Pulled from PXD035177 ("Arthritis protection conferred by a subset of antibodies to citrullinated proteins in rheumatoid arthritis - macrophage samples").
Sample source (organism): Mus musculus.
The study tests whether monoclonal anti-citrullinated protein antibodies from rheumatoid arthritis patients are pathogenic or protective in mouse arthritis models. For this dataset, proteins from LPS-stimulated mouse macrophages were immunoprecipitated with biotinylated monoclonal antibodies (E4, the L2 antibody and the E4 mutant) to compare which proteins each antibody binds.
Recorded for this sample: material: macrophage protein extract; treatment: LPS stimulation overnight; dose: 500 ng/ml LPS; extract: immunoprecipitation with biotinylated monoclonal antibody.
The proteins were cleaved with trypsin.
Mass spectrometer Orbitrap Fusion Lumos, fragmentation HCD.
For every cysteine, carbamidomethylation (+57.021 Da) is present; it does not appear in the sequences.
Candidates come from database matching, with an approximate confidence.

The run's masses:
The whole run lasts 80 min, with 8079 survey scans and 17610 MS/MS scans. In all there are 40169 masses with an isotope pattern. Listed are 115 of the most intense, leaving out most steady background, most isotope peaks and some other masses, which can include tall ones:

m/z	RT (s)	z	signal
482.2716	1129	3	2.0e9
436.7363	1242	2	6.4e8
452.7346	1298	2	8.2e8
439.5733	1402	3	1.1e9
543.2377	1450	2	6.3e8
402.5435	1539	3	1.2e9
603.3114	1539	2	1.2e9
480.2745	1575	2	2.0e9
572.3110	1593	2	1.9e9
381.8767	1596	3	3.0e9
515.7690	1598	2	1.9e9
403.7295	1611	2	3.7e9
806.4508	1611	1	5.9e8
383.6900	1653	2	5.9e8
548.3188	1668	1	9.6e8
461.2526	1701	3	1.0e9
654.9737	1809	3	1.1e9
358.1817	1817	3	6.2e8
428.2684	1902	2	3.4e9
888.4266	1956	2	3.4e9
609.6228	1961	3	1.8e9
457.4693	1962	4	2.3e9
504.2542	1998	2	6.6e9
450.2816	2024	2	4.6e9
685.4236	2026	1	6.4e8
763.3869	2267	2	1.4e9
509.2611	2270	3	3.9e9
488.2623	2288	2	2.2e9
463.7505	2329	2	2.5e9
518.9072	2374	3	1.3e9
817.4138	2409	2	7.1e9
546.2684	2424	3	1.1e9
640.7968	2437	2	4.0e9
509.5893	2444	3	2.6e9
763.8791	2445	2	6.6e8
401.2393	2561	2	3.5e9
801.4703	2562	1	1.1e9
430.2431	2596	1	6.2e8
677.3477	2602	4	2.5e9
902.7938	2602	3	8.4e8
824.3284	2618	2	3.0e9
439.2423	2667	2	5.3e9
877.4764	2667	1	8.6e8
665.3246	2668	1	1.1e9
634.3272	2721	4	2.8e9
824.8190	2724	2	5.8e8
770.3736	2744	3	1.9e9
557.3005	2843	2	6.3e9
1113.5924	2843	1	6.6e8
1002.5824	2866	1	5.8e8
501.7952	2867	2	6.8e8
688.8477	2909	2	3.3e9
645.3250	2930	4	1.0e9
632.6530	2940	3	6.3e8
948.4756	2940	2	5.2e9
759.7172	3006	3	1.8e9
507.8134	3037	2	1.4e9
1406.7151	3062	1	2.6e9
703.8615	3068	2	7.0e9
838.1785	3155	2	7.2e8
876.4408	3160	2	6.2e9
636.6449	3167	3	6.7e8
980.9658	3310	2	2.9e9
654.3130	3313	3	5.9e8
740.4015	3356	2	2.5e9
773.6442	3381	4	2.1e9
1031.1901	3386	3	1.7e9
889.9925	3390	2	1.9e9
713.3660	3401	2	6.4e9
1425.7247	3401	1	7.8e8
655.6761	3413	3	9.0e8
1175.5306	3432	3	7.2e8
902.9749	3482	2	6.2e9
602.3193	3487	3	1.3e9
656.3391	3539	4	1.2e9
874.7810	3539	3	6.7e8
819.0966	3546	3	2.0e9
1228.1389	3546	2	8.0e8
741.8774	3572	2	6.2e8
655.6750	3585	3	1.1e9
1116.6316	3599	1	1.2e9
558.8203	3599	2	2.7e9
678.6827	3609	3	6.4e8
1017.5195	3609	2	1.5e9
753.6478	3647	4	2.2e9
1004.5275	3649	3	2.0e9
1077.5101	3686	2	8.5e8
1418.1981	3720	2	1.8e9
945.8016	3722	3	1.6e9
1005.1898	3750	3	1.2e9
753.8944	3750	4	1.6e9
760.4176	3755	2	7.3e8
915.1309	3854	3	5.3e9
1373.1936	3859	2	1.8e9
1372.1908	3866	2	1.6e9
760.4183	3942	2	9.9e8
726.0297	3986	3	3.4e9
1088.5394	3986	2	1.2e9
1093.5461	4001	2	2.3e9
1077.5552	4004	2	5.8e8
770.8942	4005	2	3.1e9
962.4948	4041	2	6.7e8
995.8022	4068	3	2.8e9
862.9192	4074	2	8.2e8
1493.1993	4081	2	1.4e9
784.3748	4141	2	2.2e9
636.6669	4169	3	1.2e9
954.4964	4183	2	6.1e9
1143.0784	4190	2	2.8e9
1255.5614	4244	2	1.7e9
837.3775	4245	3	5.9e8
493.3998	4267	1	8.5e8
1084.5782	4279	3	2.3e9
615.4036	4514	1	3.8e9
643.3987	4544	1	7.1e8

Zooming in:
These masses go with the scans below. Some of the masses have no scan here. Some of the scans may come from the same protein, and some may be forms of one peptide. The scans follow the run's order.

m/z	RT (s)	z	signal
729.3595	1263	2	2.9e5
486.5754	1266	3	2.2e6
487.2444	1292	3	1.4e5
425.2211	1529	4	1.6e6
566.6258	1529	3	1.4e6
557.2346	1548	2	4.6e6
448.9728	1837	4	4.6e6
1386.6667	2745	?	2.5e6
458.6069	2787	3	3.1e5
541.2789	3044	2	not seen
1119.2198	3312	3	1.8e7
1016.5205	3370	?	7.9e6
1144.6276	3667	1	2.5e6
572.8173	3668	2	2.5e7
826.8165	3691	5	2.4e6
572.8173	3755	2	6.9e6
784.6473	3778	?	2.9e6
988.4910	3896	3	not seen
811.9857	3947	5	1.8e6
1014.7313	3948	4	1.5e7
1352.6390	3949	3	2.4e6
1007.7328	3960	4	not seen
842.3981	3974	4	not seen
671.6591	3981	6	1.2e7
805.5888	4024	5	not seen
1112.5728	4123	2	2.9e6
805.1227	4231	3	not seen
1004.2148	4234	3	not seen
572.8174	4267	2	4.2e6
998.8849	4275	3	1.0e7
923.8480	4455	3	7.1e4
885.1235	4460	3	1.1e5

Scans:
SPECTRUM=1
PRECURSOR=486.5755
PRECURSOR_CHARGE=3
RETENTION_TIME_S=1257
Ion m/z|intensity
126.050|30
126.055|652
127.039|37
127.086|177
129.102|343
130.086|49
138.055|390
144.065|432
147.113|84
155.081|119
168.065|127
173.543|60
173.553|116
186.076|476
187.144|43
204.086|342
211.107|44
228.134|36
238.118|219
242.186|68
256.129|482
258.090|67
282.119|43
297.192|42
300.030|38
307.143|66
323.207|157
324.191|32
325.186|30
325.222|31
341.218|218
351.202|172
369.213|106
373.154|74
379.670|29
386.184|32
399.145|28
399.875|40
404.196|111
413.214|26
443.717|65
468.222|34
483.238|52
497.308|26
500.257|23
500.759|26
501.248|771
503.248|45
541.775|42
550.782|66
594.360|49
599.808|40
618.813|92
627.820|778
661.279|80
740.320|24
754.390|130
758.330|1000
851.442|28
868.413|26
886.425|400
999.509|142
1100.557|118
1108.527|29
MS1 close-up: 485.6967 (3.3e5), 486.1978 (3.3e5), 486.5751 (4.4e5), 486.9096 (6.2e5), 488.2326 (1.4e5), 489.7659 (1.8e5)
What it could be: {"GPT[+203.0794]IKPCPPCK": "good"}
Protein: Immunoglobulin heavy constant gamma 2A (Ighg2a, P01865) (or a close relative)
Interpreted peaks: [(758.330, "y6"), (627.820, "Y0++"), (501.248, "y4"), (256.129, "b3"), (186.076, "HexNAc-H2O"), (144.065, "HexNAc fragment"), (886.425, "y7"), (138.055, "HexNAc fragment"), (129.102, "y1-H2O"), (204.086, "HexNAc"), (238.118, "b3-H2O"), (341.218, "a4"), (127.086, "a2"), (351.202, "b4-H2O"), (999.509, "y8"), (754.390, "b7"), (168.065, "HexNAc-2H2O"), (155.081, "b2"), (1100.557, "y9"), (404.196, "y3"), (369.213, "b4"), (147.113, "y1"), (661.279, "y5"), (242.186, "int. IK"), (258.090, "int. PC"), (307.143, "y2"), (550.782, "y9++"), (443.717, "y7++"), (483.238, "y4-H2O"), (594.360, "b6"), (130.086, "y1-NH3"), (541.775, "y9-H2O++"), (399.875, "y10+++"), (228.134, "a3"), (386.184, "y3-H2O"), (379.670, "y6++"), (1108.527, "b10"), (851.442, "b8"), (500.759, "y8++ M+1"), (497.308, "b5"), (500.257, "y8++")]

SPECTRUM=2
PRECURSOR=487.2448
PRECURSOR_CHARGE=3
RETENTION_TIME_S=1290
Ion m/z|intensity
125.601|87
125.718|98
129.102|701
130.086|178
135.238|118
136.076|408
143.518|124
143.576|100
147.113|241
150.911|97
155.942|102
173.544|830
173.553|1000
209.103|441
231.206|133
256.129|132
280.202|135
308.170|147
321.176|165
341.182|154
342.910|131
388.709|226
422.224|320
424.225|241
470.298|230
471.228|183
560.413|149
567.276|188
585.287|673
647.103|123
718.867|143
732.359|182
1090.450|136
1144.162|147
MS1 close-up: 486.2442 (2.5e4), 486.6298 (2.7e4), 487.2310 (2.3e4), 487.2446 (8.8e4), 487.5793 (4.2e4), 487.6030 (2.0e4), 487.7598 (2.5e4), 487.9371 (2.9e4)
What it could be: {"AHVKEYFYTSSK": "firm"}
Protein: C-C motif chemokine 5 (Ccl5, P30882)
Interpreted peaks: [(129.102, "y1-H2O"), (585.287, "y5"), (209.103, "b2"), (136.076, "imm(Y)"), (422.224, "y4"), (147.113, "y1"), (567.276, "y5-H2O"), (732.359, "y6"), (130.086, "y1-NH3"), (321.176, "y3"), (308.170, "b3")]

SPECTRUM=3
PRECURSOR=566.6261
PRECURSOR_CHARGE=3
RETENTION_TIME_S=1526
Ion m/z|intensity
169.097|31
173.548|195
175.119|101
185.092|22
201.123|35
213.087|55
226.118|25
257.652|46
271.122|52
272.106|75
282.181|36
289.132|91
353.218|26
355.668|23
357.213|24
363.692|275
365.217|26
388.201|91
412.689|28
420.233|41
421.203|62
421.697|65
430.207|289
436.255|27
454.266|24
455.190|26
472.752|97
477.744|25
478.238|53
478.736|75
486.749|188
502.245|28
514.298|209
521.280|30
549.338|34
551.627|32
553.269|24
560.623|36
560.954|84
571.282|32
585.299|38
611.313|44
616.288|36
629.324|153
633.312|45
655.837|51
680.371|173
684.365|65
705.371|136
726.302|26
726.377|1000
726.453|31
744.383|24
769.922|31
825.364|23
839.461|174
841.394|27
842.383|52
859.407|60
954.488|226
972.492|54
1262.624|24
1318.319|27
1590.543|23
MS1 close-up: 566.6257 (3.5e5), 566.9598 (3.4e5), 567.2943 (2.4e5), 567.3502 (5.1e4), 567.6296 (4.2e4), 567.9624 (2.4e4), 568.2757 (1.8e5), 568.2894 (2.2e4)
What it could be: {"CKVNNKDLPS[+27.9949]PIER": "good"}
Protein: Immunoglobulin heavy constant gamma 2B (Ighg2b, P01867)
Interpreted peaks: [(726.377, "y6"), (430.207, "b7++"), (363.692, "y6++"), (954.488, "y8"), (514.298, "y4"), (486.749, "b8++"), (839.461, "y7"), (629.324, "y5"), (705.371, "y12++"), (175.119, "y1"), (289.132, "b2"), (388.201, "b3"), (560.954, "prec-NH3+++"), (272.106, "b2-NH3"), (421.697, "b7-NH3++"), (421.203, "b7-H2O++"), (859.407, "b7"), (213.087, "int. PS[+27.9949]"), (972.492, "b8"), (478.238, "b8-NH3++"), (842.383, "b7-NH3"), (271.122, "b2-H2O"), (655.837, "y11++"), (257.652, "y4++"), (611.313, "y5-H2O"), (420.233, "y7++"), (560.623, "prec-H2O+++"), (616.288, "b5"), (502.245, "b4"), (841.394, "b7-H2O"), (477.744, "y8++"), (357.213, "int. KDL"), (454.266, "int. KDLP"), (744.383, "b6"), (185.092, "int. PS[+27.9949]-CO")]

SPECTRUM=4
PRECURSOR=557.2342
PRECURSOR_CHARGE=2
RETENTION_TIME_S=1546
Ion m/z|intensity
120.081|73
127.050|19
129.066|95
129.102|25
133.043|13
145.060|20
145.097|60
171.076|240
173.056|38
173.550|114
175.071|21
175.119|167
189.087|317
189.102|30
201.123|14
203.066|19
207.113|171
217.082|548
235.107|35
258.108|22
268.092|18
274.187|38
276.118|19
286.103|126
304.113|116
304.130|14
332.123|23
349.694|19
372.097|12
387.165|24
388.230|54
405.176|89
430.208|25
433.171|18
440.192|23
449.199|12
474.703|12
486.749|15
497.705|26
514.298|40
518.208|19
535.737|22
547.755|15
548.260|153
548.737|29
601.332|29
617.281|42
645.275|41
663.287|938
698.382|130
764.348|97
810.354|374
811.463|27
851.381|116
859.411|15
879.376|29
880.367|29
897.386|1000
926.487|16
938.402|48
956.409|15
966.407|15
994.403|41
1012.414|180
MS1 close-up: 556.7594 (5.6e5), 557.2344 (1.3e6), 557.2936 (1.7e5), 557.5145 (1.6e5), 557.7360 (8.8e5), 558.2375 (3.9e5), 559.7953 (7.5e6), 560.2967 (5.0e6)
What it could be: {"TDSFS[+27.9949]CNVR": "good"}
Protein: Immunoglobulin heavy constant gamma 2B (Ighg2b, P01867)
Interpreted peaks: [(897.386, "y7"), (663.287, "y5"), (217.082, "b2"), (810.354, "y6"), (189.087, "a2"), (1012.414, "y8"), (207.113, "int. SF-CO"), (175.119, "y1"), (548.260, "y4"), (286.103, "b3-H2O"), (304.113, "b3"), (120.081, "imm(F)"), (388.230, "y3"), (994.403, "y8-H2O"), (645.275, "y5-H2O"), (274.187, "y2"), (235.107, "int. SF"), (880.367, "y7-NH3"), (879.376, "y7-H2O"), (497.705, "y8-H2O++"), (440.192, "y7-H2O++"), (175.071, "int. DS-CO"), (203.066, "int. DS"), (276.118, "a3"), (433.171, "b4-H2O"), (133.043, "imm(C(cam))"), (449.199, "y7++")]

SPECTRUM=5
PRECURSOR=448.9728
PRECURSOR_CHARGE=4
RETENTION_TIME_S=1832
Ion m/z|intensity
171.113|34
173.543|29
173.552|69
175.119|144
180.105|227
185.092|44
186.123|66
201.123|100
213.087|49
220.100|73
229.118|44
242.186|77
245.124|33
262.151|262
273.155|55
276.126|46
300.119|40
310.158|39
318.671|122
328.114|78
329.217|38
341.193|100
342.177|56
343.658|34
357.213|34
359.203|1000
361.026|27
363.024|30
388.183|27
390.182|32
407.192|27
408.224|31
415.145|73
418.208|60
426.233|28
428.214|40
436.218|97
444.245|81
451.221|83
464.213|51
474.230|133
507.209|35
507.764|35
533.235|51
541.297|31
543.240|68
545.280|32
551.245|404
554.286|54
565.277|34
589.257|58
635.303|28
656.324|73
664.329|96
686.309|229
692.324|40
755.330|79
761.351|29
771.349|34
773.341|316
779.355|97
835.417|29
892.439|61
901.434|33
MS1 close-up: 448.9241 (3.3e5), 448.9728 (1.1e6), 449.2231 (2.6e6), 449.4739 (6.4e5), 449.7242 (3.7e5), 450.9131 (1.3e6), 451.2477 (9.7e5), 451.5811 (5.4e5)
What it could be: {"SGKYDLDLKSPDDPSR": "fair"}
Interpreted peaks: [(359.203, "y3"), (551.245, "b5"), (773.341, "y7"), (262.151, "y2"), (686.309, "y6"), (180.105, "y3++"), (175.119, "y1"), (474.230, "y4"), (341.193, "y3-H2O"), (201.123, "int. DL-CO"), (436.218, "b4"), (779.355, "b7"), (664.329, "b6"), (451.221, "y8++"), (444.245, "int. DLKS"), (755.330, "y7-H2O"), (328.114, "int. PDD"), (242.186, "int. LK"), (415.145, "int. SPDD"), (186.123, "int. GK"), (892.439, "b8"), (418.208, "b4-H2O"), (589.257, "y5"), (342.177, "y3-NH3"), (273.155, "b3"), (554.286, "b10++"), (464.213, "int. GKYD"), (533.235, "b5-H2O"), (213.087, "int. PD"), (276.126, "b5++"), (185.092, "int. SP"), (229.118, "int. DL"), (428.214, "int. KSPD"), (300.119, "int. SPD"), (329.217, "int. LKS"), (507.209, "int. YDLD"), (507.764, "y9++"), (565.277, "y10++"), (357.213, "int. DLK"), (343.658, "y6++"), (245.124, "y2-NH3"), (901.434, "y8"), (545.280, "b10-H2O++"), (390.182, "b7++"), (408.224, "a4"), (761.351, "b7-H2O"), (407.192, "int. KYD")]

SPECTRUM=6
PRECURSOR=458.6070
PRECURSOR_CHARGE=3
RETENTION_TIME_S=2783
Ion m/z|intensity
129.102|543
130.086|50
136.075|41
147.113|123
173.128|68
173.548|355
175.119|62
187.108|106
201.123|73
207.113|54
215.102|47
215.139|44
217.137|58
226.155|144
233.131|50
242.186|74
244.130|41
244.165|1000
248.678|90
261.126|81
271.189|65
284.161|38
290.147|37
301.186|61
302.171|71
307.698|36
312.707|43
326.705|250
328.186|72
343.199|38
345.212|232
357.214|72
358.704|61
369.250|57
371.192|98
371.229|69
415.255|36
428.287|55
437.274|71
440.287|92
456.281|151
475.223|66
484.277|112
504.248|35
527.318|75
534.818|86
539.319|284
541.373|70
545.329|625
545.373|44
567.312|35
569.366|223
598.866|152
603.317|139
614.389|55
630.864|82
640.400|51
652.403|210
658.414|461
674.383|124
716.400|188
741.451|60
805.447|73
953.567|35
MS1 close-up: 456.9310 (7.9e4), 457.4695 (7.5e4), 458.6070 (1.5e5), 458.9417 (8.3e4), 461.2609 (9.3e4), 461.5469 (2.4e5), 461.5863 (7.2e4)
What it could be: {"IKDVLM[+15.9949]ISLTPK": "firm"}
Protein: Immunoglobulin heavy constant gamma 2B (Ighg2b, P01867)
Interpreted peaks: [(244.165, "y2"), (545.329, "y5"), (129.102, "y1-H2O"), (658.414, "y6"), (345.212, "y3"), (569.366, "b5"), (652.403, "b6-CH4SO"), (716.400, "b6"), (598.866, "y11-CH4SO++"), (456.281, "b4"), (226.155, "y2-H2O"), (147.113, "y1"), (187.108, "int. DV-CO"), (440.287, "y4-H2O"), (630.864, "y11++"), (261.126, "int. LM[+15.9949]"), (527.318, "y5-H2O"), (242.186, "b2"), (805.447, "y7"), (201.123, "int. IS"), (328.186, "y3-NH3"), (357.214, "b3"), (437.274, "prec-CH4SO+++"), (302.171, "int. SLT"), (541.373, "a5"), (173.128, "int. IS-CO"), (475.223, "int. DVLM[+15.9949]"), (358.704, "b6++"), (741.451, "y7-CH4SO"), (428.287, "a4"), (640.400, "y6-H2O"), (130.086, "y1-NH3"), (233.131, "int. LM[+15.9949]-CO"), (215.102, "int. DV"), (215.139, "int. LT"), (244.130, "int. KD"), (284.161, "int. SLT-H2O"), (343.199, "int. KDV"), (415.255, "int. ISLT")]

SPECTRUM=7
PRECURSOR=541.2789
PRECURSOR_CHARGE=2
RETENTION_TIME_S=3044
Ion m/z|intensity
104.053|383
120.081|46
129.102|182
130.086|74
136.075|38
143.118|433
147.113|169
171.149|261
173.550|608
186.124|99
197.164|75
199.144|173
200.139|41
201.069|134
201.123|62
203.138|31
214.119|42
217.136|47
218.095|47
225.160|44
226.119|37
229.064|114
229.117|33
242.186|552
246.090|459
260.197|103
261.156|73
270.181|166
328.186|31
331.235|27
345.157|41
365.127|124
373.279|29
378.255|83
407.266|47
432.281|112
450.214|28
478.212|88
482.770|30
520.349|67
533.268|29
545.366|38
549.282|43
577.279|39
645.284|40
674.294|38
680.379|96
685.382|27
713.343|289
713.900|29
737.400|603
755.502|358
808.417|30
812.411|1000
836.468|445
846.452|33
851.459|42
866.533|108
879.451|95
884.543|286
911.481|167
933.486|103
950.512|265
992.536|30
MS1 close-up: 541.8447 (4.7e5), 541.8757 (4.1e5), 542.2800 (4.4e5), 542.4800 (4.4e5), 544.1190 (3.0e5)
What it could be: {"MNVGCFIIK": "firm"}
Protein: Adhesion G protein-coupled receptor E1 (Adgre1, Q61549)
Interpreted peaks: [(737.400, "y6"), (242.186, "y2-H2O"), (246.090, "b2"), (836.468, "y7"), (104.053, "imm(M)"), (950.512, "y8"), (129.102, "y1-H2O"), (147.113, "y1"), (365.127, "int. GCF"), (229.064, "b2-NH3"), (260.197, "y2"), (933.486, "y8-NH3"), (680.379, "y5"), (478.212, "int. GCFI"), (130.086, "y1-NH3"), (520.349, "y4"), (218.095, "a2"), (120.081, "imm(F)"), (345.157, "b3"), (373.279, "y3")]

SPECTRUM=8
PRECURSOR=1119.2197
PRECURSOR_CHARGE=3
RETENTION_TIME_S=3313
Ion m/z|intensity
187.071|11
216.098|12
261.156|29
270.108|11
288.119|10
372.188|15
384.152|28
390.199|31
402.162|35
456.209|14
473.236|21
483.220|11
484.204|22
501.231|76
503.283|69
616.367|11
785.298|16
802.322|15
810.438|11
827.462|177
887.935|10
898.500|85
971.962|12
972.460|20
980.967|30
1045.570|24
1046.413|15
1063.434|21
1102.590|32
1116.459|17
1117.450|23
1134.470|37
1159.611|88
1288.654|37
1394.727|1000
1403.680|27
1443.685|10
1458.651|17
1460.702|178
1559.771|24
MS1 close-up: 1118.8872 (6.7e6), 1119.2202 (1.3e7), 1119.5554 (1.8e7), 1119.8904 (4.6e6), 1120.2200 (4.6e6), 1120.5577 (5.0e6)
What it could be: {"DATNVGDEGGFAPNILENNEALELLKTAIQAAG": "good"}
Protein: Beta-enolase (Eno3, P21550)
Interpreted peaks: [(501.231, "b5"), (1134.470, "b12"), (402.162, "b4"), (384.152, "b4-H2O"), (1117.450, "b12-NH3"), (484.204, "b5-NH3"), (473.236, "a5"), (1063.434, "b11"), (1116.459, "b12-H2O"), (1458.651, "b15"), (785.298, "b8-NH3"), (802.322, "b8"), (1046.413, "b11-NH3"), (483.220, "b5-H2O"), (187.071, "b2"), (270.108, "b3-H2O"), (288.119, "b3")]

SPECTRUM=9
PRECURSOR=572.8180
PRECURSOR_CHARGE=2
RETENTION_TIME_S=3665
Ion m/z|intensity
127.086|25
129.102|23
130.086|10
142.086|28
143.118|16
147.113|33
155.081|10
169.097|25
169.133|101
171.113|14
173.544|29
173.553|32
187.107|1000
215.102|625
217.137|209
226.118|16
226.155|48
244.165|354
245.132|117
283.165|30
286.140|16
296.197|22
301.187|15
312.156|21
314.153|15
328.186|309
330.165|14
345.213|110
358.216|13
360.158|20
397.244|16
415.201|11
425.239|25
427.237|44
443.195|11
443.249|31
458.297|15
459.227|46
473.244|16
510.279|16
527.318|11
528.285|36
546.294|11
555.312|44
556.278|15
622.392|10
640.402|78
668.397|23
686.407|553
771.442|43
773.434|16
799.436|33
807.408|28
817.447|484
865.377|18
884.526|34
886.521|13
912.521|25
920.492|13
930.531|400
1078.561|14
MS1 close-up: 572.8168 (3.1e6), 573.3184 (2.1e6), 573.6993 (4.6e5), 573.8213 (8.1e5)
Compared with scan 6, the neutral mass is about 229.18 Da lighter. The peaks in common include scan 6's y1, y2 and y3.
What it could be: {"DVLMIS[+27.9949]LTPK": "good"}
Protein: Immunoglobulin heavy constant gamma 2B (Ighg2b, P01867)
Interpreted peaks: [(187.107, "a2"), (215.102, "b2"), (686.407, "y6"), (817.447, "y7"), (930.531, "y8"), (244.165, "y2"), (328.186, "b3"), (217.137, "int. LM-CO"), (245.132, "int. LM"), (345.213, "y3"), (226.155, "y2-H2O"), (459.227, "b4"), (555.312, "y5-H2O"), (799.436, "y7-H2O"), (147.113, "y1"), (443.249, "int. IS[+27.9949]LT"), (912.521, "y8-H2O"), (668.397, "y6-H2O"), (129.102, "y1-H2O"), (312.156, "int. S[+27.9949]LT-H2O"), (360.158, "int. MIS[+27.9949]"), (473.244, "int. LMIS[+27.9949]"), (458.297, "y4"), (330.165, "int. S[+27.9949]LT"), (358.216, "int. LMI"), (130.086, "y1-NH3")]

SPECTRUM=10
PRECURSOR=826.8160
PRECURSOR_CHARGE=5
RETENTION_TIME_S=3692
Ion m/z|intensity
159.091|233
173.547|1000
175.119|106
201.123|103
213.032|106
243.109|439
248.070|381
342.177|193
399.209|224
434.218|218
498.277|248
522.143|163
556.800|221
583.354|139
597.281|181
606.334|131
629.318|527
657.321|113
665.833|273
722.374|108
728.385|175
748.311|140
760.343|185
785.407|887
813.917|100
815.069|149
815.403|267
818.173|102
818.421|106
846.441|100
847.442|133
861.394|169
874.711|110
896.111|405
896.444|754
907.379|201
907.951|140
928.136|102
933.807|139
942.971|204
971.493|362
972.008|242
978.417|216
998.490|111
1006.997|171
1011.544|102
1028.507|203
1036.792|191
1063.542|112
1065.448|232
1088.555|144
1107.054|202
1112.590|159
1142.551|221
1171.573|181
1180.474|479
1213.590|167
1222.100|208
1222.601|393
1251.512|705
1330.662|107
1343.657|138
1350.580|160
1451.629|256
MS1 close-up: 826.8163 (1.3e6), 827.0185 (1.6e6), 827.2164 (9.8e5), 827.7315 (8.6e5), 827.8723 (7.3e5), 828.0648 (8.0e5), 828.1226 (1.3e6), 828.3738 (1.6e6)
What it could be: {"ACNCLLLKVNQIGSVTESIQACKLAQSNGWGVMVSHR as its M+1 isotope": "fair"}
Protein: Beta-enolase (Eno3, P21550), if the peptide is right
Interpreted peaks: [(785.407, "y7"), (629.318, "y5"), (1222.601, "b22-NH3++ M+1"), (971.493, "y8"), (498.277, "y4"), (159.091, "imm(W)"), (399.209, "y3"), (1142.551, "y10"), (1222.100, "b22-NH3++"), (1028.507, "y9"), (342.177, "int. VNQ"), (728.385, "y6"), (175.119, "y1")]

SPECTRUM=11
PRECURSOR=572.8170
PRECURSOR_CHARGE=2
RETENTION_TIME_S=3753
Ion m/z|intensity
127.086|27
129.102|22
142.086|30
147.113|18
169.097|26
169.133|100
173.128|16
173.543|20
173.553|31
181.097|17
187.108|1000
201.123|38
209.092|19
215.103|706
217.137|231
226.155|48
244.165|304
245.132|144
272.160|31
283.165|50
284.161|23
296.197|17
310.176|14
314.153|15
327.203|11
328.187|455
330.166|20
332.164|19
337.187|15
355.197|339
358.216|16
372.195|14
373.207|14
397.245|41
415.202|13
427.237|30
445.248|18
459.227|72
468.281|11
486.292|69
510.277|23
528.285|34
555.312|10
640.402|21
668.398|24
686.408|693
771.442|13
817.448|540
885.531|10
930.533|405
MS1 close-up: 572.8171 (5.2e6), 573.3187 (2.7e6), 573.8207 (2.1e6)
Same precursor as scan 9. A modification may sit on another residue here, which would move the fragments between the two sites. The peaks in common include that scan's b2, b3, b4, y1, y2, y6, y7 and y8.
What it could be: {"DVLMISLT[+27.9949]PK": "good"}
Protein: Immunoglobulin heavy constant gamma 2B (Ighg2b, P01867)
Interpreted peaks: [(187.108, "a2"), (215.103, "b2"), (686.408, "y6"), (817.448, "y7"), (328.187, "b3"), (930.533, "y8"), (355.197, "y3-H2O"), (244.165, "y2"), (217.137, "int. LM-CO"), (245.132, "int. LM"), (459.227, "b4"), (486.292, "y4"), (226.155, "y2-H2O"), (201.123, "int. IS"), (668.398, "y6-H2O"), (129.102, "y1-H2O"), (330.166, "int. SLT[+27.9949]"), (332.164, "int. MIS"), (445.248, "int. LMIS"), (147.113, "y1"), (173.128, "int. IS-CO"), (358.216, "int. LMI"), (314.153, "int. MIS-H2O"), (310.176, "b3-H2O"), (373.207, "y3"), (468.281, "y4-H2O"), (555.312, "y5-H2O")]

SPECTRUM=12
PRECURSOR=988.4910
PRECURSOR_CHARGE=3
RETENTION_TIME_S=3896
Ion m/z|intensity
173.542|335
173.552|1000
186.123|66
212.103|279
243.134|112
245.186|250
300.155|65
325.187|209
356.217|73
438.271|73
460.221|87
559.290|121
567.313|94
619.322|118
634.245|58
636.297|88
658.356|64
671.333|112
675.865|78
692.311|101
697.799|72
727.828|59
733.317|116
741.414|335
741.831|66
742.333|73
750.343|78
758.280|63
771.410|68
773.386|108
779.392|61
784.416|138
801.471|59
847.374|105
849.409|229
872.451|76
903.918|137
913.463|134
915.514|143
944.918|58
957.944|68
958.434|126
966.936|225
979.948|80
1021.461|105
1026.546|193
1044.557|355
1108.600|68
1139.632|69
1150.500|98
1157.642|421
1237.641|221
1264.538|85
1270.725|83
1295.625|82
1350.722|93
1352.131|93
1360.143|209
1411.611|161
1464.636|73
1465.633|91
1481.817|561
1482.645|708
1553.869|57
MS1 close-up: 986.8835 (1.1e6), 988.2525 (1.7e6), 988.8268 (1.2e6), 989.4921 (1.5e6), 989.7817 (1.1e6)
What it could be: {"YGKDATNVGDEGGFAPNILENNEALELL": "good"}
Protein: Beta-enolase (Eno3, P21550)
Interpreted peaks: [(1482.645, "b15"), (245.186, "y2"), (849.409, "b8"), (325.187, "int. PNI"), (1360.143, "b26++"), (1411.611, "b14"), (784.416, "y7-NH3"), (903.918, "b18++"), (733.317, "b7-NH3"), (847.374, "b17++"), (1021.461, "b10"), (1150.500, "b11"), (567.313, "int. PNILE"), (1465.633, "b15-NH3"), (636.297, "b6"), (1264.538, "b13"), (750.343, "b7"), (742.333, "b15++ M+1"), (438.271, "int. PNIL"), (1464.636, "b15-H2O"), (356.217, "y3-H2O"), (697.799, "b14-NH3++"), (741.831, "b15++")]

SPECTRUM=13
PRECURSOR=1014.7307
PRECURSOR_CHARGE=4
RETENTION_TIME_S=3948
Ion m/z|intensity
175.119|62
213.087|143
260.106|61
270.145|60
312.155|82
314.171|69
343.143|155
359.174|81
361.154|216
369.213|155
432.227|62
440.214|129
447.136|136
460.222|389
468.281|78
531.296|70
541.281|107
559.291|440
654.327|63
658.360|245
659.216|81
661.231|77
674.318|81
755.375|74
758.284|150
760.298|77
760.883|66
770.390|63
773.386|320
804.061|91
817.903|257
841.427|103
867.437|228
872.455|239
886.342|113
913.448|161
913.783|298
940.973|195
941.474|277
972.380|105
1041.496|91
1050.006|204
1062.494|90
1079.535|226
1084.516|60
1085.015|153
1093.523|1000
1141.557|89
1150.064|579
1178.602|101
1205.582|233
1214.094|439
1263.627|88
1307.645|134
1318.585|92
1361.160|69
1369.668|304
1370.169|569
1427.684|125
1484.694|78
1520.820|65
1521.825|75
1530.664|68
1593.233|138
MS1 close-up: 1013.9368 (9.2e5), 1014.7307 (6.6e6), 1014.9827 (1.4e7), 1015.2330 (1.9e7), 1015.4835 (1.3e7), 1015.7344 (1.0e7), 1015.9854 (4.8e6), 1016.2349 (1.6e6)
What it could be: {"VTCVVVDVSEDDPDVQISW[+31.9898]FVNNVEVHTAQTQTHR": "good"}
Protein: Immunoglobulin heavy constant gamma 2B (Ighg2b, P01867) (or a close relative)
Interpreted peaks: [(1093.523, "y18++"), (1150.064, "y19++"), (1370.169, "y23++ M+1"), (559.291, "b5"), (1214.094, "y20++"), (460.222, "b4"), (773.386, "b7"), (1369.668, "y23++"), (913.783, "y23+++ M+1"), (941.474, "b9-H2O"), (817.903, "y14++"), (658.360, "b6"), (872.455, "b8"), (1205.582, "y20-NH3++"), (867.437, "y15++"), (1079.535, "y9"), (361.154, "b3"), (1050.006, "y17++"), (940.973, "y16++"), (913.448, "y23+++"), (343.143, "b3-H2O"), (1085.015, "y18-NH3++"), (213.087, "int. DP"), (447.136, "int. SEDD"), (1307.645, "y11"), (440.214, "int. PDVQ"), (541.281, "y4"), (841.427, "y7"), (1178.602, "y10"), (1318.585, "b12"), (1041.496, "y17-NH3++"), (1141.557, "y19-NH3++"), (1263.627, "y21++"), (312.155, "int. PDV"), (359.174, "int. CVV"), (1484.694, "y25++"), (755.375, "b7-H2O"), (531.296, "a5"), (314.171, "int. VVD"), (1361.160, "y23-NH3++"), (1530.664, "b14"), (760.883, "y13++"), (770.390, "y6"), (654.327, "y11++"), (175.119, "y1"), (432.227, "a4"), (260.106, "int. CV"), (1084.516, "y18-H2O++")]

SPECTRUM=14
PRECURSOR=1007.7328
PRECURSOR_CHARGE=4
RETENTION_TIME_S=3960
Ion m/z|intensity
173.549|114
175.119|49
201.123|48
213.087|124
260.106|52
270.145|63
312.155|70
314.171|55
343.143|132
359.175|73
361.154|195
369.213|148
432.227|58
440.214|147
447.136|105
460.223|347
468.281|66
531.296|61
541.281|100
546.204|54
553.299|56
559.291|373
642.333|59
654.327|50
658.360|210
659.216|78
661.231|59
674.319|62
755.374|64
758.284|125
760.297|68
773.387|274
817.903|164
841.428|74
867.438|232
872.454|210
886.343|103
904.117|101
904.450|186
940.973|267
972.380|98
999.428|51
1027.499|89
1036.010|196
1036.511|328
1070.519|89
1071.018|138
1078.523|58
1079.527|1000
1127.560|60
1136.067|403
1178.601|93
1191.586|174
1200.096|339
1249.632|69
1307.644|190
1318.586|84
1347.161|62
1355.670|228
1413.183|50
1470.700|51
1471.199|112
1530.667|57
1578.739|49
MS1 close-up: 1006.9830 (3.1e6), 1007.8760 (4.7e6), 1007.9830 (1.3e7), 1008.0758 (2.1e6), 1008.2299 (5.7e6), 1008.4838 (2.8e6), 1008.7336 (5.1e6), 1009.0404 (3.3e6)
Against scan 13, this peptide measures about 27.99 Da lighter. Recurring here: that scan's y7, y9, y10, y11, y11++, y14++, y15++ and y16++. Moved by the same mass, divided by the ion's charge: scan 13's y17++ to 1036.010, y19++ to 1136.067, y20++ to 1200.096, y21++ to 1249.632, y23++ to 1355.670.
What it could be: {"VTCVVVDVSEDDPDVQISW[+3.9949]FVNNVEVHTAQTQTHR": "good"}
Protein: Immunoglobulin heavy constant gamma 2B (Ighg2b, P01867) (or a close relative)
Interpreted peaks: [(1079.527, "y9"), (1136.067, "y19++"), (559.291, "b5"), (460.223, "b4"), (1200.096, "y20++"), (1036.511, "y17++ M+1"), (773.387, "b7"), (940.973, "y16++"), (867.438, "y15++"), (1355.670, "y23++"), (872.454, "b8"), (658.360, "b6"), (1036.010, "y17++"), (361.154, "b3"), (1307.644, "y11"), (904.450, "y23+++ M+1"), (1191.586, "y20-NH3++"), (817.903, "y14++"), (440.214, "int. PDVQ"), (1071.018, "y18-NH3++"), (343.143, "b3-H2O"), (213.087, "int. DP"), (1471.199, "y25++ M+1"), (447.136, "int. SEDD"), (904.117, "y23+++"), (541.281, "y4"), (1178.601, "y10"), (1027.499, "y17-NH3++"), (1070.519, "b10-H2O"), (1318.586, "b12"), (841.428, "y7"), (359.175, "int. CVV"), (312.155, "int. PDV"), (1249.632, "y21++"), (755.374, "b7-H2O"), (1347.161, "y23-NH3++"), (531.296, "a5"), (1127.560, "y19-NH3++"), (642.333, "y5"), (432.227, "a4"), (1530.667, "b14"), (553.299, "int. PDVQI"), (314.171, "int. VVD"), (260.106, "int. CV"), (1470.700, "y25++"), (654.327, "y11++"), (1413.183, "y24++"), (175.119, "y1"), (1578.739, "y27++"), (201.123, "b2")]

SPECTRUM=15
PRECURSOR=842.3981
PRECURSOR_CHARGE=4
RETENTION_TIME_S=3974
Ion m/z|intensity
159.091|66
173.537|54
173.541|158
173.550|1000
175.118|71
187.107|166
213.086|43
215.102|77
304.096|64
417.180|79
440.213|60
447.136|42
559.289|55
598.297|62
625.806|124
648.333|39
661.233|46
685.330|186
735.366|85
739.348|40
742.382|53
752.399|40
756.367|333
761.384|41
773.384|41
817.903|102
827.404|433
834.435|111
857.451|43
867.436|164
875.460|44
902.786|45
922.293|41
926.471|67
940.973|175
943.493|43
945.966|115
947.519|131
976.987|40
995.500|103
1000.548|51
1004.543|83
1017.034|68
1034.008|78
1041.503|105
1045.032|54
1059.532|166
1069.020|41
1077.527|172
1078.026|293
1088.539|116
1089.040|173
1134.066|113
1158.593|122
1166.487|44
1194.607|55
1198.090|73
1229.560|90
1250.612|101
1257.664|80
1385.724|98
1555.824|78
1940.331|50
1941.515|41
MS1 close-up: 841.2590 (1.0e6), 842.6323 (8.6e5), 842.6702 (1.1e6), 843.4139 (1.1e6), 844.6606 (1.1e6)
Against scan 14, this peptide measures about 661.34 Da lighter. The peaks in common include that scan's y1, y14++, y15++ and y16++.
What it could be: {"DVSEDDPDVQISWFVNNVEVHTAQTQTHR": "good"}
Protein: Immunoglobulin heavy constant gamma 2B (Ighg2b, P01867) (or a close relative)
Interpreted peaks: [(1078.026, "y18++ M+1"), (940.973, "y16++"), (1077.527, "y18++"), (187.107, "a2"), (867.436, "y15++"), (1134.066, "y19++"), (817.903, "y14++"), (1034.008, "y17++"), (215.102, "b2"), (1198.090, "y20++"), (175.118, "y1"), (159.091, "imm(W)"), (440.213, "int. PDVQ"), (661.233, "b6"), (902.786, "y23+++"), (447.136, "int. SEDD"), (1069.020, "y18-NH3++")]

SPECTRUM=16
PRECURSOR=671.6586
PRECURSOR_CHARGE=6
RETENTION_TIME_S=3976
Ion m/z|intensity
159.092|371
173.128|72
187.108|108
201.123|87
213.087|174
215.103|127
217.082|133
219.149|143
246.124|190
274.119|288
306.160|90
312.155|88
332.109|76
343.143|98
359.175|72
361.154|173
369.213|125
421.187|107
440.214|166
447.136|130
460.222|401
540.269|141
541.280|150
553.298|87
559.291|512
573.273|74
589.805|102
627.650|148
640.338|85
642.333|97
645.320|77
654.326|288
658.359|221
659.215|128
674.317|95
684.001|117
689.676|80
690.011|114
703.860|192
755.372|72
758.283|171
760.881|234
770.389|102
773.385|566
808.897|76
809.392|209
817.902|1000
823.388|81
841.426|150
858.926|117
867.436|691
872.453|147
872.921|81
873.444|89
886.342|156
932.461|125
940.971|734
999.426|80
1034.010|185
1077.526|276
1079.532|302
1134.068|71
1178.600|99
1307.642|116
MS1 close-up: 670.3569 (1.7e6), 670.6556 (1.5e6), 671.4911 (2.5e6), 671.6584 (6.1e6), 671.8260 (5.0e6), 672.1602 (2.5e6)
What it could be: {"VTCVVVDVSEDDPDVQISWFVNNVEVHTAQTQTHR as its M+1 isotope": "firm"}
Protein: Immunoglobulin heavy constant gamma 2B (Ighg2b, P01867) (or a close relative)
Interpreted peaks: [(817.902, "y14++"), (940.971, "y16++"), (867.436, "y15++"), (773.385, "b7"), (559.291, "b5"), (460.222, "b4"), (159.092, "imm(W)"), (1079.532, "y9"), (274.119, "int. SW"), (654.326, "y11++"), (1077.526, "y18++"), (760.881, "y13++"), (658.359, "b6"), (809.392, "y14-NH3++"), (703.860, "y12++"), (246.124, "int. SW-CO"), (1034.010, "y17++"), (213.087, "int. DP"), (361.154, "b3"), (440.214, "int. PDVQ"), (541.280, "y4"), (841.426, "y7"), (627.650, "y16+++"), (872.453, "b8"), (540.269, "y9++"), (217.082, "int. SE"), (447.136, "int. SEDD"), (215.103, "int. VD"), (932.461, "y16-NH3++"), (858.926, "y15-NH3++"), (1307.642, "y11"), (690.011, "y17+++ M+1"), (187.108, "int. VS"), (421.187, "int. SWF"), (770.389, "y6"), (589.805, "y10++"), (1178.600, "y10"), (343.143, "b3-H2O"), (642.333, "y5"), (312.155, "int. PDV"), (201.123, "b2"), (553.298, "int. PDVQI"), (689.676, "y17+++"), (645.320, "y11-H2O++"), (808.897, "y14-H2O++"), (332.109, "int. SED"), (173.128, "a2"), (359.175, "int. CVV"), (755.372, "b7-H2O"), (1134.068, "y19++")]

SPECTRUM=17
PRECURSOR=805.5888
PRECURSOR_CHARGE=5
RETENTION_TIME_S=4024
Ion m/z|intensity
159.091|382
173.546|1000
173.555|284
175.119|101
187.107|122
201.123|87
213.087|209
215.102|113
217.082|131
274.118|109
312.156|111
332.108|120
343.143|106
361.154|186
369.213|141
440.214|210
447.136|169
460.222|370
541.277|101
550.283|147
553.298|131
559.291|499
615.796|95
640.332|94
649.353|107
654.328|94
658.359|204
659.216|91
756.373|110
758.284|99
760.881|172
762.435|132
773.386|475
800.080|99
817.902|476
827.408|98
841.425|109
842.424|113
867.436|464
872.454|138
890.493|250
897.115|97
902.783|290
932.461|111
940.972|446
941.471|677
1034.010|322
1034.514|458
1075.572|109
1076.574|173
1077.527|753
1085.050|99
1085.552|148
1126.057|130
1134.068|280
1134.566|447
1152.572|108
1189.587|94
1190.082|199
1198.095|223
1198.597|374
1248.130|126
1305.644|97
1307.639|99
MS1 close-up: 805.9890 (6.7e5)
Against scan 14, the neutral mass is about 3.99 Da lighter. Recurring here: that scan's b8, y1, y7, y11, y11++, y14++, y15++ and y16++. Shifted by that mass, divided by the ion's charge: that scan's y17++ to 1034.010, y19++ to 1134.068, y20++ to 1198.095, y23+++ to 902.783.
What it could be: {"VTCVVVDVSEDDPDVQISWFVNNVEVHTAQTQTHR": "firm"}
Protein: Immunoglobulin heavy constant gamma 2B (Ighg2b, P01867) (or a close relative)
Interpreted peaks: [(1077.527, "y18++"), (941.471, "b9-H2O"), (559.291, "b5"), (817.902, "y14++"), (773.386, "b7"), (867.436, "y15++"), (1034.514, "y17++ M+1"), (1134.566, "y19++ M+1"), (940.972, "y16++"), (159.091, "imm(W)"), (1198.597, "y20++ M+1"), (460.222, "b4"), (1034.010, "y17++"), (902.783, "y23+++"), (1134.068, "y19++"), (1198.095, "y20++"), (440.214, "int. PDVQ"), (213.087, "int. DP"), (658.359, "b6"), (1190.082, "y20-NH3++ M+1"), (361.154, "b3"), (760.881, "y13++"), (447.136, "int. SEDD"), (872.454, "b8"), (217.082, "int. SE"), (553.298, "int. PDVQI"), (187.107, "int. VS"), (332.108, "int. SED"), (215.102, "int. VD"), (842.424, "y7 M+1"), (932.461, "y16-NH3++"), (312.156, "int. PDV"), (841.425, "y7"), (274.118, "int. SW"), (343.143, "b3-H2O"), (175.119, "y1"), (1307.639, "y11"), (654.328, "y11++"), (640.332, "int. PDVQIS"), (1189.587, "y20-NH3++"), (201.123, "b2")]

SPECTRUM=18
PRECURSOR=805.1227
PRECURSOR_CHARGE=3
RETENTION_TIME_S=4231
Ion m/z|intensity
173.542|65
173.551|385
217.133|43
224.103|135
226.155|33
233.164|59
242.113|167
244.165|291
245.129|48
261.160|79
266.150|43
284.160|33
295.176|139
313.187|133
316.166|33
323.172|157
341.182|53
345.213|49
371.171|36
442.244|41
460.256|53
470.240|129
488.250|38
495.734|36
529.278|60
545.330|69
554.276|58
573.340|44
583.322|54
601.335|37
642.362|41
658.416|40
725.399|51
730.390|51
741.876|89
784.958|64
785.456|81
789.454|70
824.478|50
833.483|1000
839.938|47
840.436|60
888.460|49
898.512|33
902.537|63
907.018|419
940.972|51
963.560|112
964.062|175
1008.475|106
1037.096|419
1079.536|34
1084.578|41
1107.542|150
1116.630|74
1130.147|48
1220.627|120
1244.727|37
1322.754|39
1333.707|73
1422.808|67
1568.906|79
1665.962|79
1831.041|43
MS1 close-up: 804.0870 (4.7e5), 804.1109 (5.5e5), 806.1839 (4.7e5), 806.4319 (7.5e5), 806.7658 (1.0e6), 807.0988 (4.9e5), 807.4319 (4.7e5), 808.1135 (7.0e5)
Relative to scan 6, the neutral mass is about 1039.55 Da heavier. Shared peaks include scan 6's y2, y3, y5 and y6.
What it could be: {"GPSVFIFPPNIKDVLMISLTPK": "firm"}
Protein: Immunoglobulin heavy constant gamma 2B (Ighg2b, P01867)
Interpreted peaks: [(833.483, "y15++"), (907.018, "y16++"), (1037.096, "y18++"), (244.165, "y2"), (964.062, "y17++ M+1"), (242.113, "b3"), (323.172, "b4-H2O"), (224.103, "b3-H2O"), (313.187, "a4"), (470.240, "b5-H2O"), (963.560, "y17++"), (785.456, "y14++ M+1"), (1568.906, "y14"), (1665.962, "y15"), (261.160, "int. FI"), (1116.630, "y10"), (789.454, "y7"), (545.330, "y5"), (784.958, "y14++"), (902.537, "y8"), (233.164, "int. FI-CO"), (583.322, "b6-H2O"), (341.182, "b4"), (460.256, "a5"), (730.390, "b7-H2O"), (824.478, "y15-H2O++"), (345.213, "y3"), (1130.147, "y20++"), (245.129, "int. FP"), (573.340, "a6"), (217.133, "int. FP-CO"), (266.150, "int. PSV-H2O"), (658.416, "y6"), (488.250, "b5"), (1244.727, "y11"), (601.335, "b6"), (226.155, "y2-H2O"), (898.512, "y16-NH3++"), (284.160, "int. PSV")]

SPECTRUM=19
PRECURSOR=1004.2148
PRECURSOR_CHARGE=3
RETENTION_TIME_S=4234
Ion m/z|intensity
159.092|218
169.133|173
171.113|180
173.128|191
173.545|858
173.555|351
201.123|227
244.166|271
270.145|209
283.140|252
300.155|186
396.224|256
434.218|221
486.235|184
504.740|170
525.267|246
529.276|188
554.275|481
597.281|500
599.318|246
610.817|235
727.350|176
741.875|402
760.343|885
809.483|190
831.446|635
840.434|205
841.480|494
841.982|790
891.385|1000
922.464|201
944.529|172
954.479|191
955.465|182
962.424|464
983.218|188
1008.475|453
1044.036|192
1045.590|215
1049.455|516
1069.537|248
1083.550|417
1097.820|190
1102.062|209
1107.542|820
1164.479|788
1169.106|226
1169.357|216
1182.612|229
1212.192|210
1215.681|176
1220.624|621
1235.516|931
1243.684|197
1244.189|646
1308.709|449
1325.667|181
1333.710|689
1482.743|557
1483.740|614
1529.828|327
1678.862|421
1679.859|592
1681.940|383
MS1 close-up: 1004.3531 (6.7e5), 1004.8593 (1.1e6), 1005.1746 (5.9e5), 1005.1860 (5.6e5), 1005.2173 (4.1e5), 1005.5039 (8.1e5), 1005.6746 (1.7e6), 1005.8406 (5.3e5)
What it could be: {"APNLEGGPSVFIFPPNIKDVLM[+15.9949]ISLTPK": "good"}
Protein: Immunoglobulin heavy constant gamma 2B (Ighg2b, P01867)
Interpreted peaks: [(841.982, "y15++ M+1"), (1333.710, "b25++"), (841.480, "y15++"), (1681.940, "y15"), (244.166, "y2"), (396.224, "b4"), (283.140, "b3"), (1069.537, "b11"), (525.267, "b5"), (1182.612, "b12"), (922.464, "b10"), (1243.684, "y23++"), (809.483, "y15-CH4SO++")]

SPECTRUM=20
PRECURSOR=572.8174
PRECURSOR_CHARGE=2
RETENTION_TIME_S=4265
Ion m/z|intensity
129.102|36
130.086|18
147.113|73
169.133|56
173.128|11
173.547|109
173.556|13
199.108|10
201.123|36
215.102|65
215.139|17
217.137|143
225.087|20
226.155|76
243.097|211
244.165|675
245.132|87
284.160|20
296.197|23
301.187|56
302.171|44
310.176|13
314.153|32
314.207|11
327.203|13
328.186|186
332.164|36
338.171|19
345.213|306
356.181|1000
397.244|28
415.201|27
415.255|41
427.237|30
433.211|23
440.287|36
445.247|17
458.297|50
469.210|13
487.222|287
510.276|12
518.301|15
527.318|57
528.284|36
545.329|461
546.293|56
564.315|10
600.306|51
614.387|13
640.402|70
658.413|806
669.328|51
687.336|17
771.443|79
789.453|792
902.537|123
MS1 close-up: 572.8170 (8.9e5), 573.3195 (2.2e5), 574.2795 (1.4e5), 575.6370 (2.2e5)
Same precursor as scan 9, but 10 min later. A modification may sit on another residue here, which would move the fragments between the two sites. The peaks in common include that scan's y1, y2, y3 and y4.
What it could be: {"[+27.9949]-DVLMISLTPK": "good"}
Protein: Immunoglobulin heavy constant gamma 2B (Ighg2b, P01867)
Interpreted peaks: [(356.181, "b3"), (658.413, "y6"), (789.453, "y7"), (244.165, "y2"), (545.329, "y5"), (345.213, "y3"), (487.222, "b4"), (243.097, "b2"), (328.186, "a3"), (217.137, "int. LM-CO"), (902.537, "y8"), (245.132, "int. LM"), (771.443, "y7-H2O"), (226.155, "y2-H2O"), (147.113, "y1"), (640.402, "y6-H2O"), (215.102, "a2"), (527.318, "y5-H2O"), (669.328, "b6-H2O"), (600.306, "b5"), (458.297, "y4"), (302.171, "int. SLT"), (415.255, "int. ISLT"), (440.287, "y4-H2O"), (201.123, "int. IS"), (129.102, "y1-H2O"), (332.164, "int. MIS"), (314.153, "int. MIS-H2O"), (296.197, "int. ISL-H2O"), (284.160, "int. SLT-H2O"), (225.087, "b2-H2O"), (338.171, "b3-H2O"), (130.086, "y1-NH3"), (445.247, "int. LMIS"), (215.139, "int. LT"), (687.336, "b6"), (327.203, "y3-H2O"), (469.210, "b4-H2O"), (173.128, "int. IS-CO"), (314.207, "int. ISL"), (199.108, "int. TP")]

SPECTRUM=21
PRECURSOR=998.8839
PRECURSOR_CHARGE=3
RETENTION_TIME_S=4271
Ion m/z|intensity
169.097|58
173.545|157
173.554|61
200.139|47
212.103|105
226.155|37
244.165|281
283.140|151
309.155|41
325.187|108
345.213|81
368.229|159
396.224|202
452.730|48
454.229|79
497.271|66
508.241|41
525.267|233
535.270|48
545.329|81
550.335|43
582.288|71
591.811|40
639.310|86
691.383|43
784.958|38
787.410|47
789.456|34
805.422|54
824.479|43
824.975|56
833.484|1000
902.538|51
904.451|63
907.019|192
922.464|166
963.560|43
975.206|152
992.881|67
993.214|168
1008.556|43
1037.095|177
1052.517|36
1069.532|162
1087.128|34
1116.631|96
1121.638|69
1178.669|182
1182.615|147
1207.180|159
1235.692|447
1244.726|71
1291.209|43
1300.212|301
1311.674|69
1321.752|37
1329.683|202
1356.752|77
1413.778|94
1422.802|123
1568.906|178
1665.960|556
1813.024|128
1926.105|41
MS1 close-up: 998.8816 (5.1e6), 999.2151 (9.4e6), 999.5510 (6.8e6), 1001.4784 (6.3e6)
Against scan 19, the neutral mass is about 15.99 Da lighter. Recurring here: that scan's b3, b4, b5, b10, b11, b12 and y2. Shifted by that mass, divided by the ion's charge: scan 19's y15 to 1665.960, y15++ to 833.484, y23++ to 1235.692.
What it could be: {"APNLEGGPSVFIFPPNIKDVLMISLTPK": "good", "PANLEGGPSVFIFPPNIKDVLMISLTPK": "speculative"}
Protein: Immunoglobulin heavy constant gamma 2B (Ighg2b, P01867)
Interpreted peaks (first sequence): [(833.484, "y15++"), (1665.960, "y15"), (1235.692, "y23++"), (1300.212, "y24++"), (244.165, "y2"), (525.267, "b5"), (1329.683, "b13"), (396.224, "b4"), (907.019, "y16++"), (1178.669, "y21++"), (1568.906, "y14"), (1037.095, "y18++"), (993.214, "prec-NH3+++"), (922.464, "b10"), (1069.532, "b11"), (368.229, "a4"), (1207.180, "y22++"), (975.206, "y27+++"), (283.140, "b3"), (1182.615, "b12"), (1813.024, "y16"), (325.187, "int. PNL"), (212.103, "int. PN"), (1116.631, "y10"), (1413.778, "y26++"), (639.310, "b7"), (545.329, "y5"), (345.213, "y3"), (454.229, "int. PNLE"), (1356.752, "y25++"), (582.288, "b6"), (1244.726, "y11"), (1311.674, "b13-H2O"), (1121.638, "y20-NH3++"), (992.881, "prec-H2O+++"), (497.271, "a5"), (904.451, "b10-H2O"), (169.097, "b2"), (824.975, "y15-NH3++"), (902.538, "y8"), (963.560, "y17++"), (550.335, "int. PPNIK"), (691.383, "int. PSVFIF"), (1291.209, "y24-H2O++"), (824.479, "y15-H2O++"), (508.241, "b5-NH3"), (309.155, "int. PPN"), (1926.105, "y17"), (784.958, "y14++"), (226.155, "y2-H2O"), (789.456, "y7")]

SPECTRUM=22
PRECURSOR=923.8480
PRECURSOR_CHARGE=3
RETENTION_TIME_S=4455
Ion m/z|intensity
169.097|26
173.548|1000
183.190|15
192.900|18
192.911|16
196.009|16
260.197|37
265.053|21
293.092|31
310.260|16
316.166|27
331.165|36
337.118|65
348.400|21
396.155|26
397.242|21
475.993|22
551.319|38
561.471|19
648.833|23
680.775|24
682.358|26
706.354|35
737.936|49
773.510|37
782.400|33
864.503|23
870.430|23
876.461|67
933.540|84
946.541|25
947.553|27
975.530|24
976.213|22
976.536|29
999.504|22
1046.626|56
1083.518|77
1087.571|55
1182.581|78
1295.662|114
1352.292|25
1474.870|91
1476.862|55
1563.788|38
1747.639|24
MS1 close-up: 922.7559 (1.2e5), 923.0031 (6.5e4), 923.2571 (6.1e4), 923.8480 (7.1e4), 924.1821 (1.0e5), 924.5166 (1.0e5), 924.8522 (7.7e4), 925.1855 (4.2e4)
What it could be: {"PSPGLVMESGQVLPAFLLCSTLLVIK": "good"}
Protein: Prostaglandin E synthase (Ptges, Q9JM51)
Interpreted peaks: [(1295.662, "b13"), (1474.870, "y13"), (933.540, "y8"), (1182.581, "b12"), (1083.518, "b11"), (1046.626, "y9"), (737.936, "y13++"), (551.319, "b6"), (773.510, "y7"), (260.197, "y2"), (316.166, "int. PAF"), (682.358, "b7")]

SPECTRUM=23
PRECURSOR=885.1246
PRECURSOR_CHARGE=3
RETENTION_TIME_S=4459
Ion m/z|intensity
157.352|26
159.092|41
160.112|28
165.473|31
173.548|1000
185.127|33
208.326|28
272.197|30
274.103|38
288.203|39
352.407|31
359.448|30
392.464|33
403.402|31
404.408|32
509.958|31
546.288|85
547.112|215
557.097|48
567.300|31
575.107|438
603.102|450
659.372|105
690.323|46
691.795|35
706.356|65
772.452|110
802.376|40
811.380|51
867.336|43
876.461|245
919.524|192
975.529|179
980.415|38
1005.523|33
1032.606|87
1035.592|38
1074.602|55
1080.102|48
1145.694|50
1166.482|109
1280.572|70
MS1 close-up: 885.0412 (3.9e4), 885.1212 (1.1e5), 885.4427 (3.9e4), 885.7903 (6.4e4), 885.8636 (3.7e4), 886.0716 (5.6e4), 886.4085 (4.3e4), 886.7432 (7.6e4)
What it could be: {"TKTPEDYADSSIAELLFLLEEIR": "good"}
Protein: Nck-associated protein 1-like (Nckap1l, Q8K1X4)
Interpreted peaks: [(919.524, "y7"), (772.452, "y6"), (659.372, "y5"), (1032.606, "y8"), (546.288, "y4"), (811.380, "b15++"), (1145.694, "y9"), (690.323, "b13++"), (802.376, "b15-H2O++"), (288.203, "y2")]

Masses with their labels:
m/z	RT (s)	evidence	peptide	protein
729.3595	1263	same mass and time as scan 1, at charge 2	GPT[+203.0794]IKPCPPCK	Ighg2a (or a close relative)
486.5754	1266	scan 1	GPT[+203.0794]IKPCPPCK	Ighg2a (or a close relative)
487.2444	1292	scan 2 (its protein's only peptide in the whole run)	AHVKEYFYTSSK	Ccl5 (rests on one peptide)
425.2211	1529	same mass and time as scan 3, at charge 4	CKVNNKDLPS[+27.9949]PIER	Ighg2b
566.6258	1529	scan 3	CKVNNKDLPS[+27.9949]PIER	Ighg2b
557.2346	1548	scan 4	TDSFS[+27.9949]CNVR	Ighg2b
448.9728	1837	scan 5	SGKYDLDLKSPDDPSR (uncertain)	-
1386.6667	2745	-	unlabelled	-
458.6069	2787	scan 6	IKDVLM[+15.9949]ISLTPK	Ighg2b
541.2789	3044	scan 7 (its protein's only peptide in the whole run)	MNVGCFIIK	Adgre1 (rests on one peptide)
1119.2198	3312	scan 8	DATNVGDEGGFAPNILENNEALELLKTAIQAAG	Eno3
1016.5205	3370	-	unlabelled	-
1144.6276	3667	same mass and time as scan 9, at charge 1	DVLMIS[+27.9949]LTPK	Ighg2b
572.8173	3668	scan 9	DVLMIS[+27.9949]LTPK	Ighg2b
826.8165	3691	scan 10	ACNCLLLKVNQIGSVTESIQACKLAQSNGWGVMVSHR as its M+1 isotope (uncertain)	Eno3, if the peptide is right
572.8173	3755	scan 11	DVLMISLT[+27.9949]PK	Ighg2b
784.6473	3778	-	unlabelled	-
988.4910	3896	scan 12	YGKDATNVGDEGGFAPNILENNEALELL	Eno3
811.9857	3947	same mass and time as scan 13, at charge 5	VTCVVVDVSEDDPDVQISW[+31.9898]FVNNVEVHTAQTQTHR	Ighg2b (or a close relative)
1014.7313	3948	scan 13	VTCVVVDVSEDDPDVQISW[+31.9898]FVNNVEVHTAQTQTHR	Ighg2b (or a close relative)
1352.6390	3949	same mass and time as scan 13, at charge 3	VTCVVVDVSEDDPDVQISW[+31.9898]FVNNVEVHTAQTQTHR	Ighg2b (or a close relative)
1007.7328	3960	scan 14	VTCVVVDVSEDDPDVQISW[+3.9949]FVNNVEVHTAQTQTHR	Ighg2b (or a close relative)
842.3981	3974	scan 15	DVSEDDPDVQISWFVNNVEVHTAQTQTHR	Ighg2b (or a close relative)
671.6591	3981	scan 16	VTCVVVDVSEDDPDVQISWFVNNVEVHTAQTQTHR as its M+1 isotope	Ighg2b (or a close relative)
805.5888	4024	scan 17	VTCVVVDVSEDDPDVQISWFVNNVEVHTAQTQTHR	Ighg2b (or a close relative)
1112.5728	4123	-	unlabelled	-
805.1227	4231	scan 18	GPSVFIFPPNIKDVLMISLTPK	Ighg2b
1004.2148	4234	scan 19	APNLEGGPSVFIFPPNIKDVLM[+15.9949]ISLTPK	Ighg2b
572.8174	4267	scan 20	[+27.9949]-DVLMISLTPK	Ighg2b
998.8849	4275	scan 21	APNLEGGPSVFIFPPNIKDVLMISLTPK	Ighg2b
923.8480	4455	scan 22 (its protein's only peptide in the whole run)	PSPGLVMESGQVLPAFLLCSTLLVIK	Ptges (rests on one peptide)
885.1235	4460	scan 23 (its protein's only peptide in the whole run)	TKTPEDYADSSIAELLFLLEEIR	Nckap1l (rests on one peptide)

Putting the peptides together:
- Scans 3, 4, 6, 9, 11, 13, 14, 15, 16, 17, 18, 19, 20 and 21: 8 peptides of Immunoglobulin heavy constant gamma 2B (Ighg2b, P01867). These scans cover residues 119-181, 209-222 and 308-316 of its 404 residues. 2 of the peptides could also come from a close relative.
- Scans 8 and 12: 2 peptides of Beta-enolase (Eno3, P21550). These scans cover residues 200-235 of its 434 residues. Scan 10 may belong here too.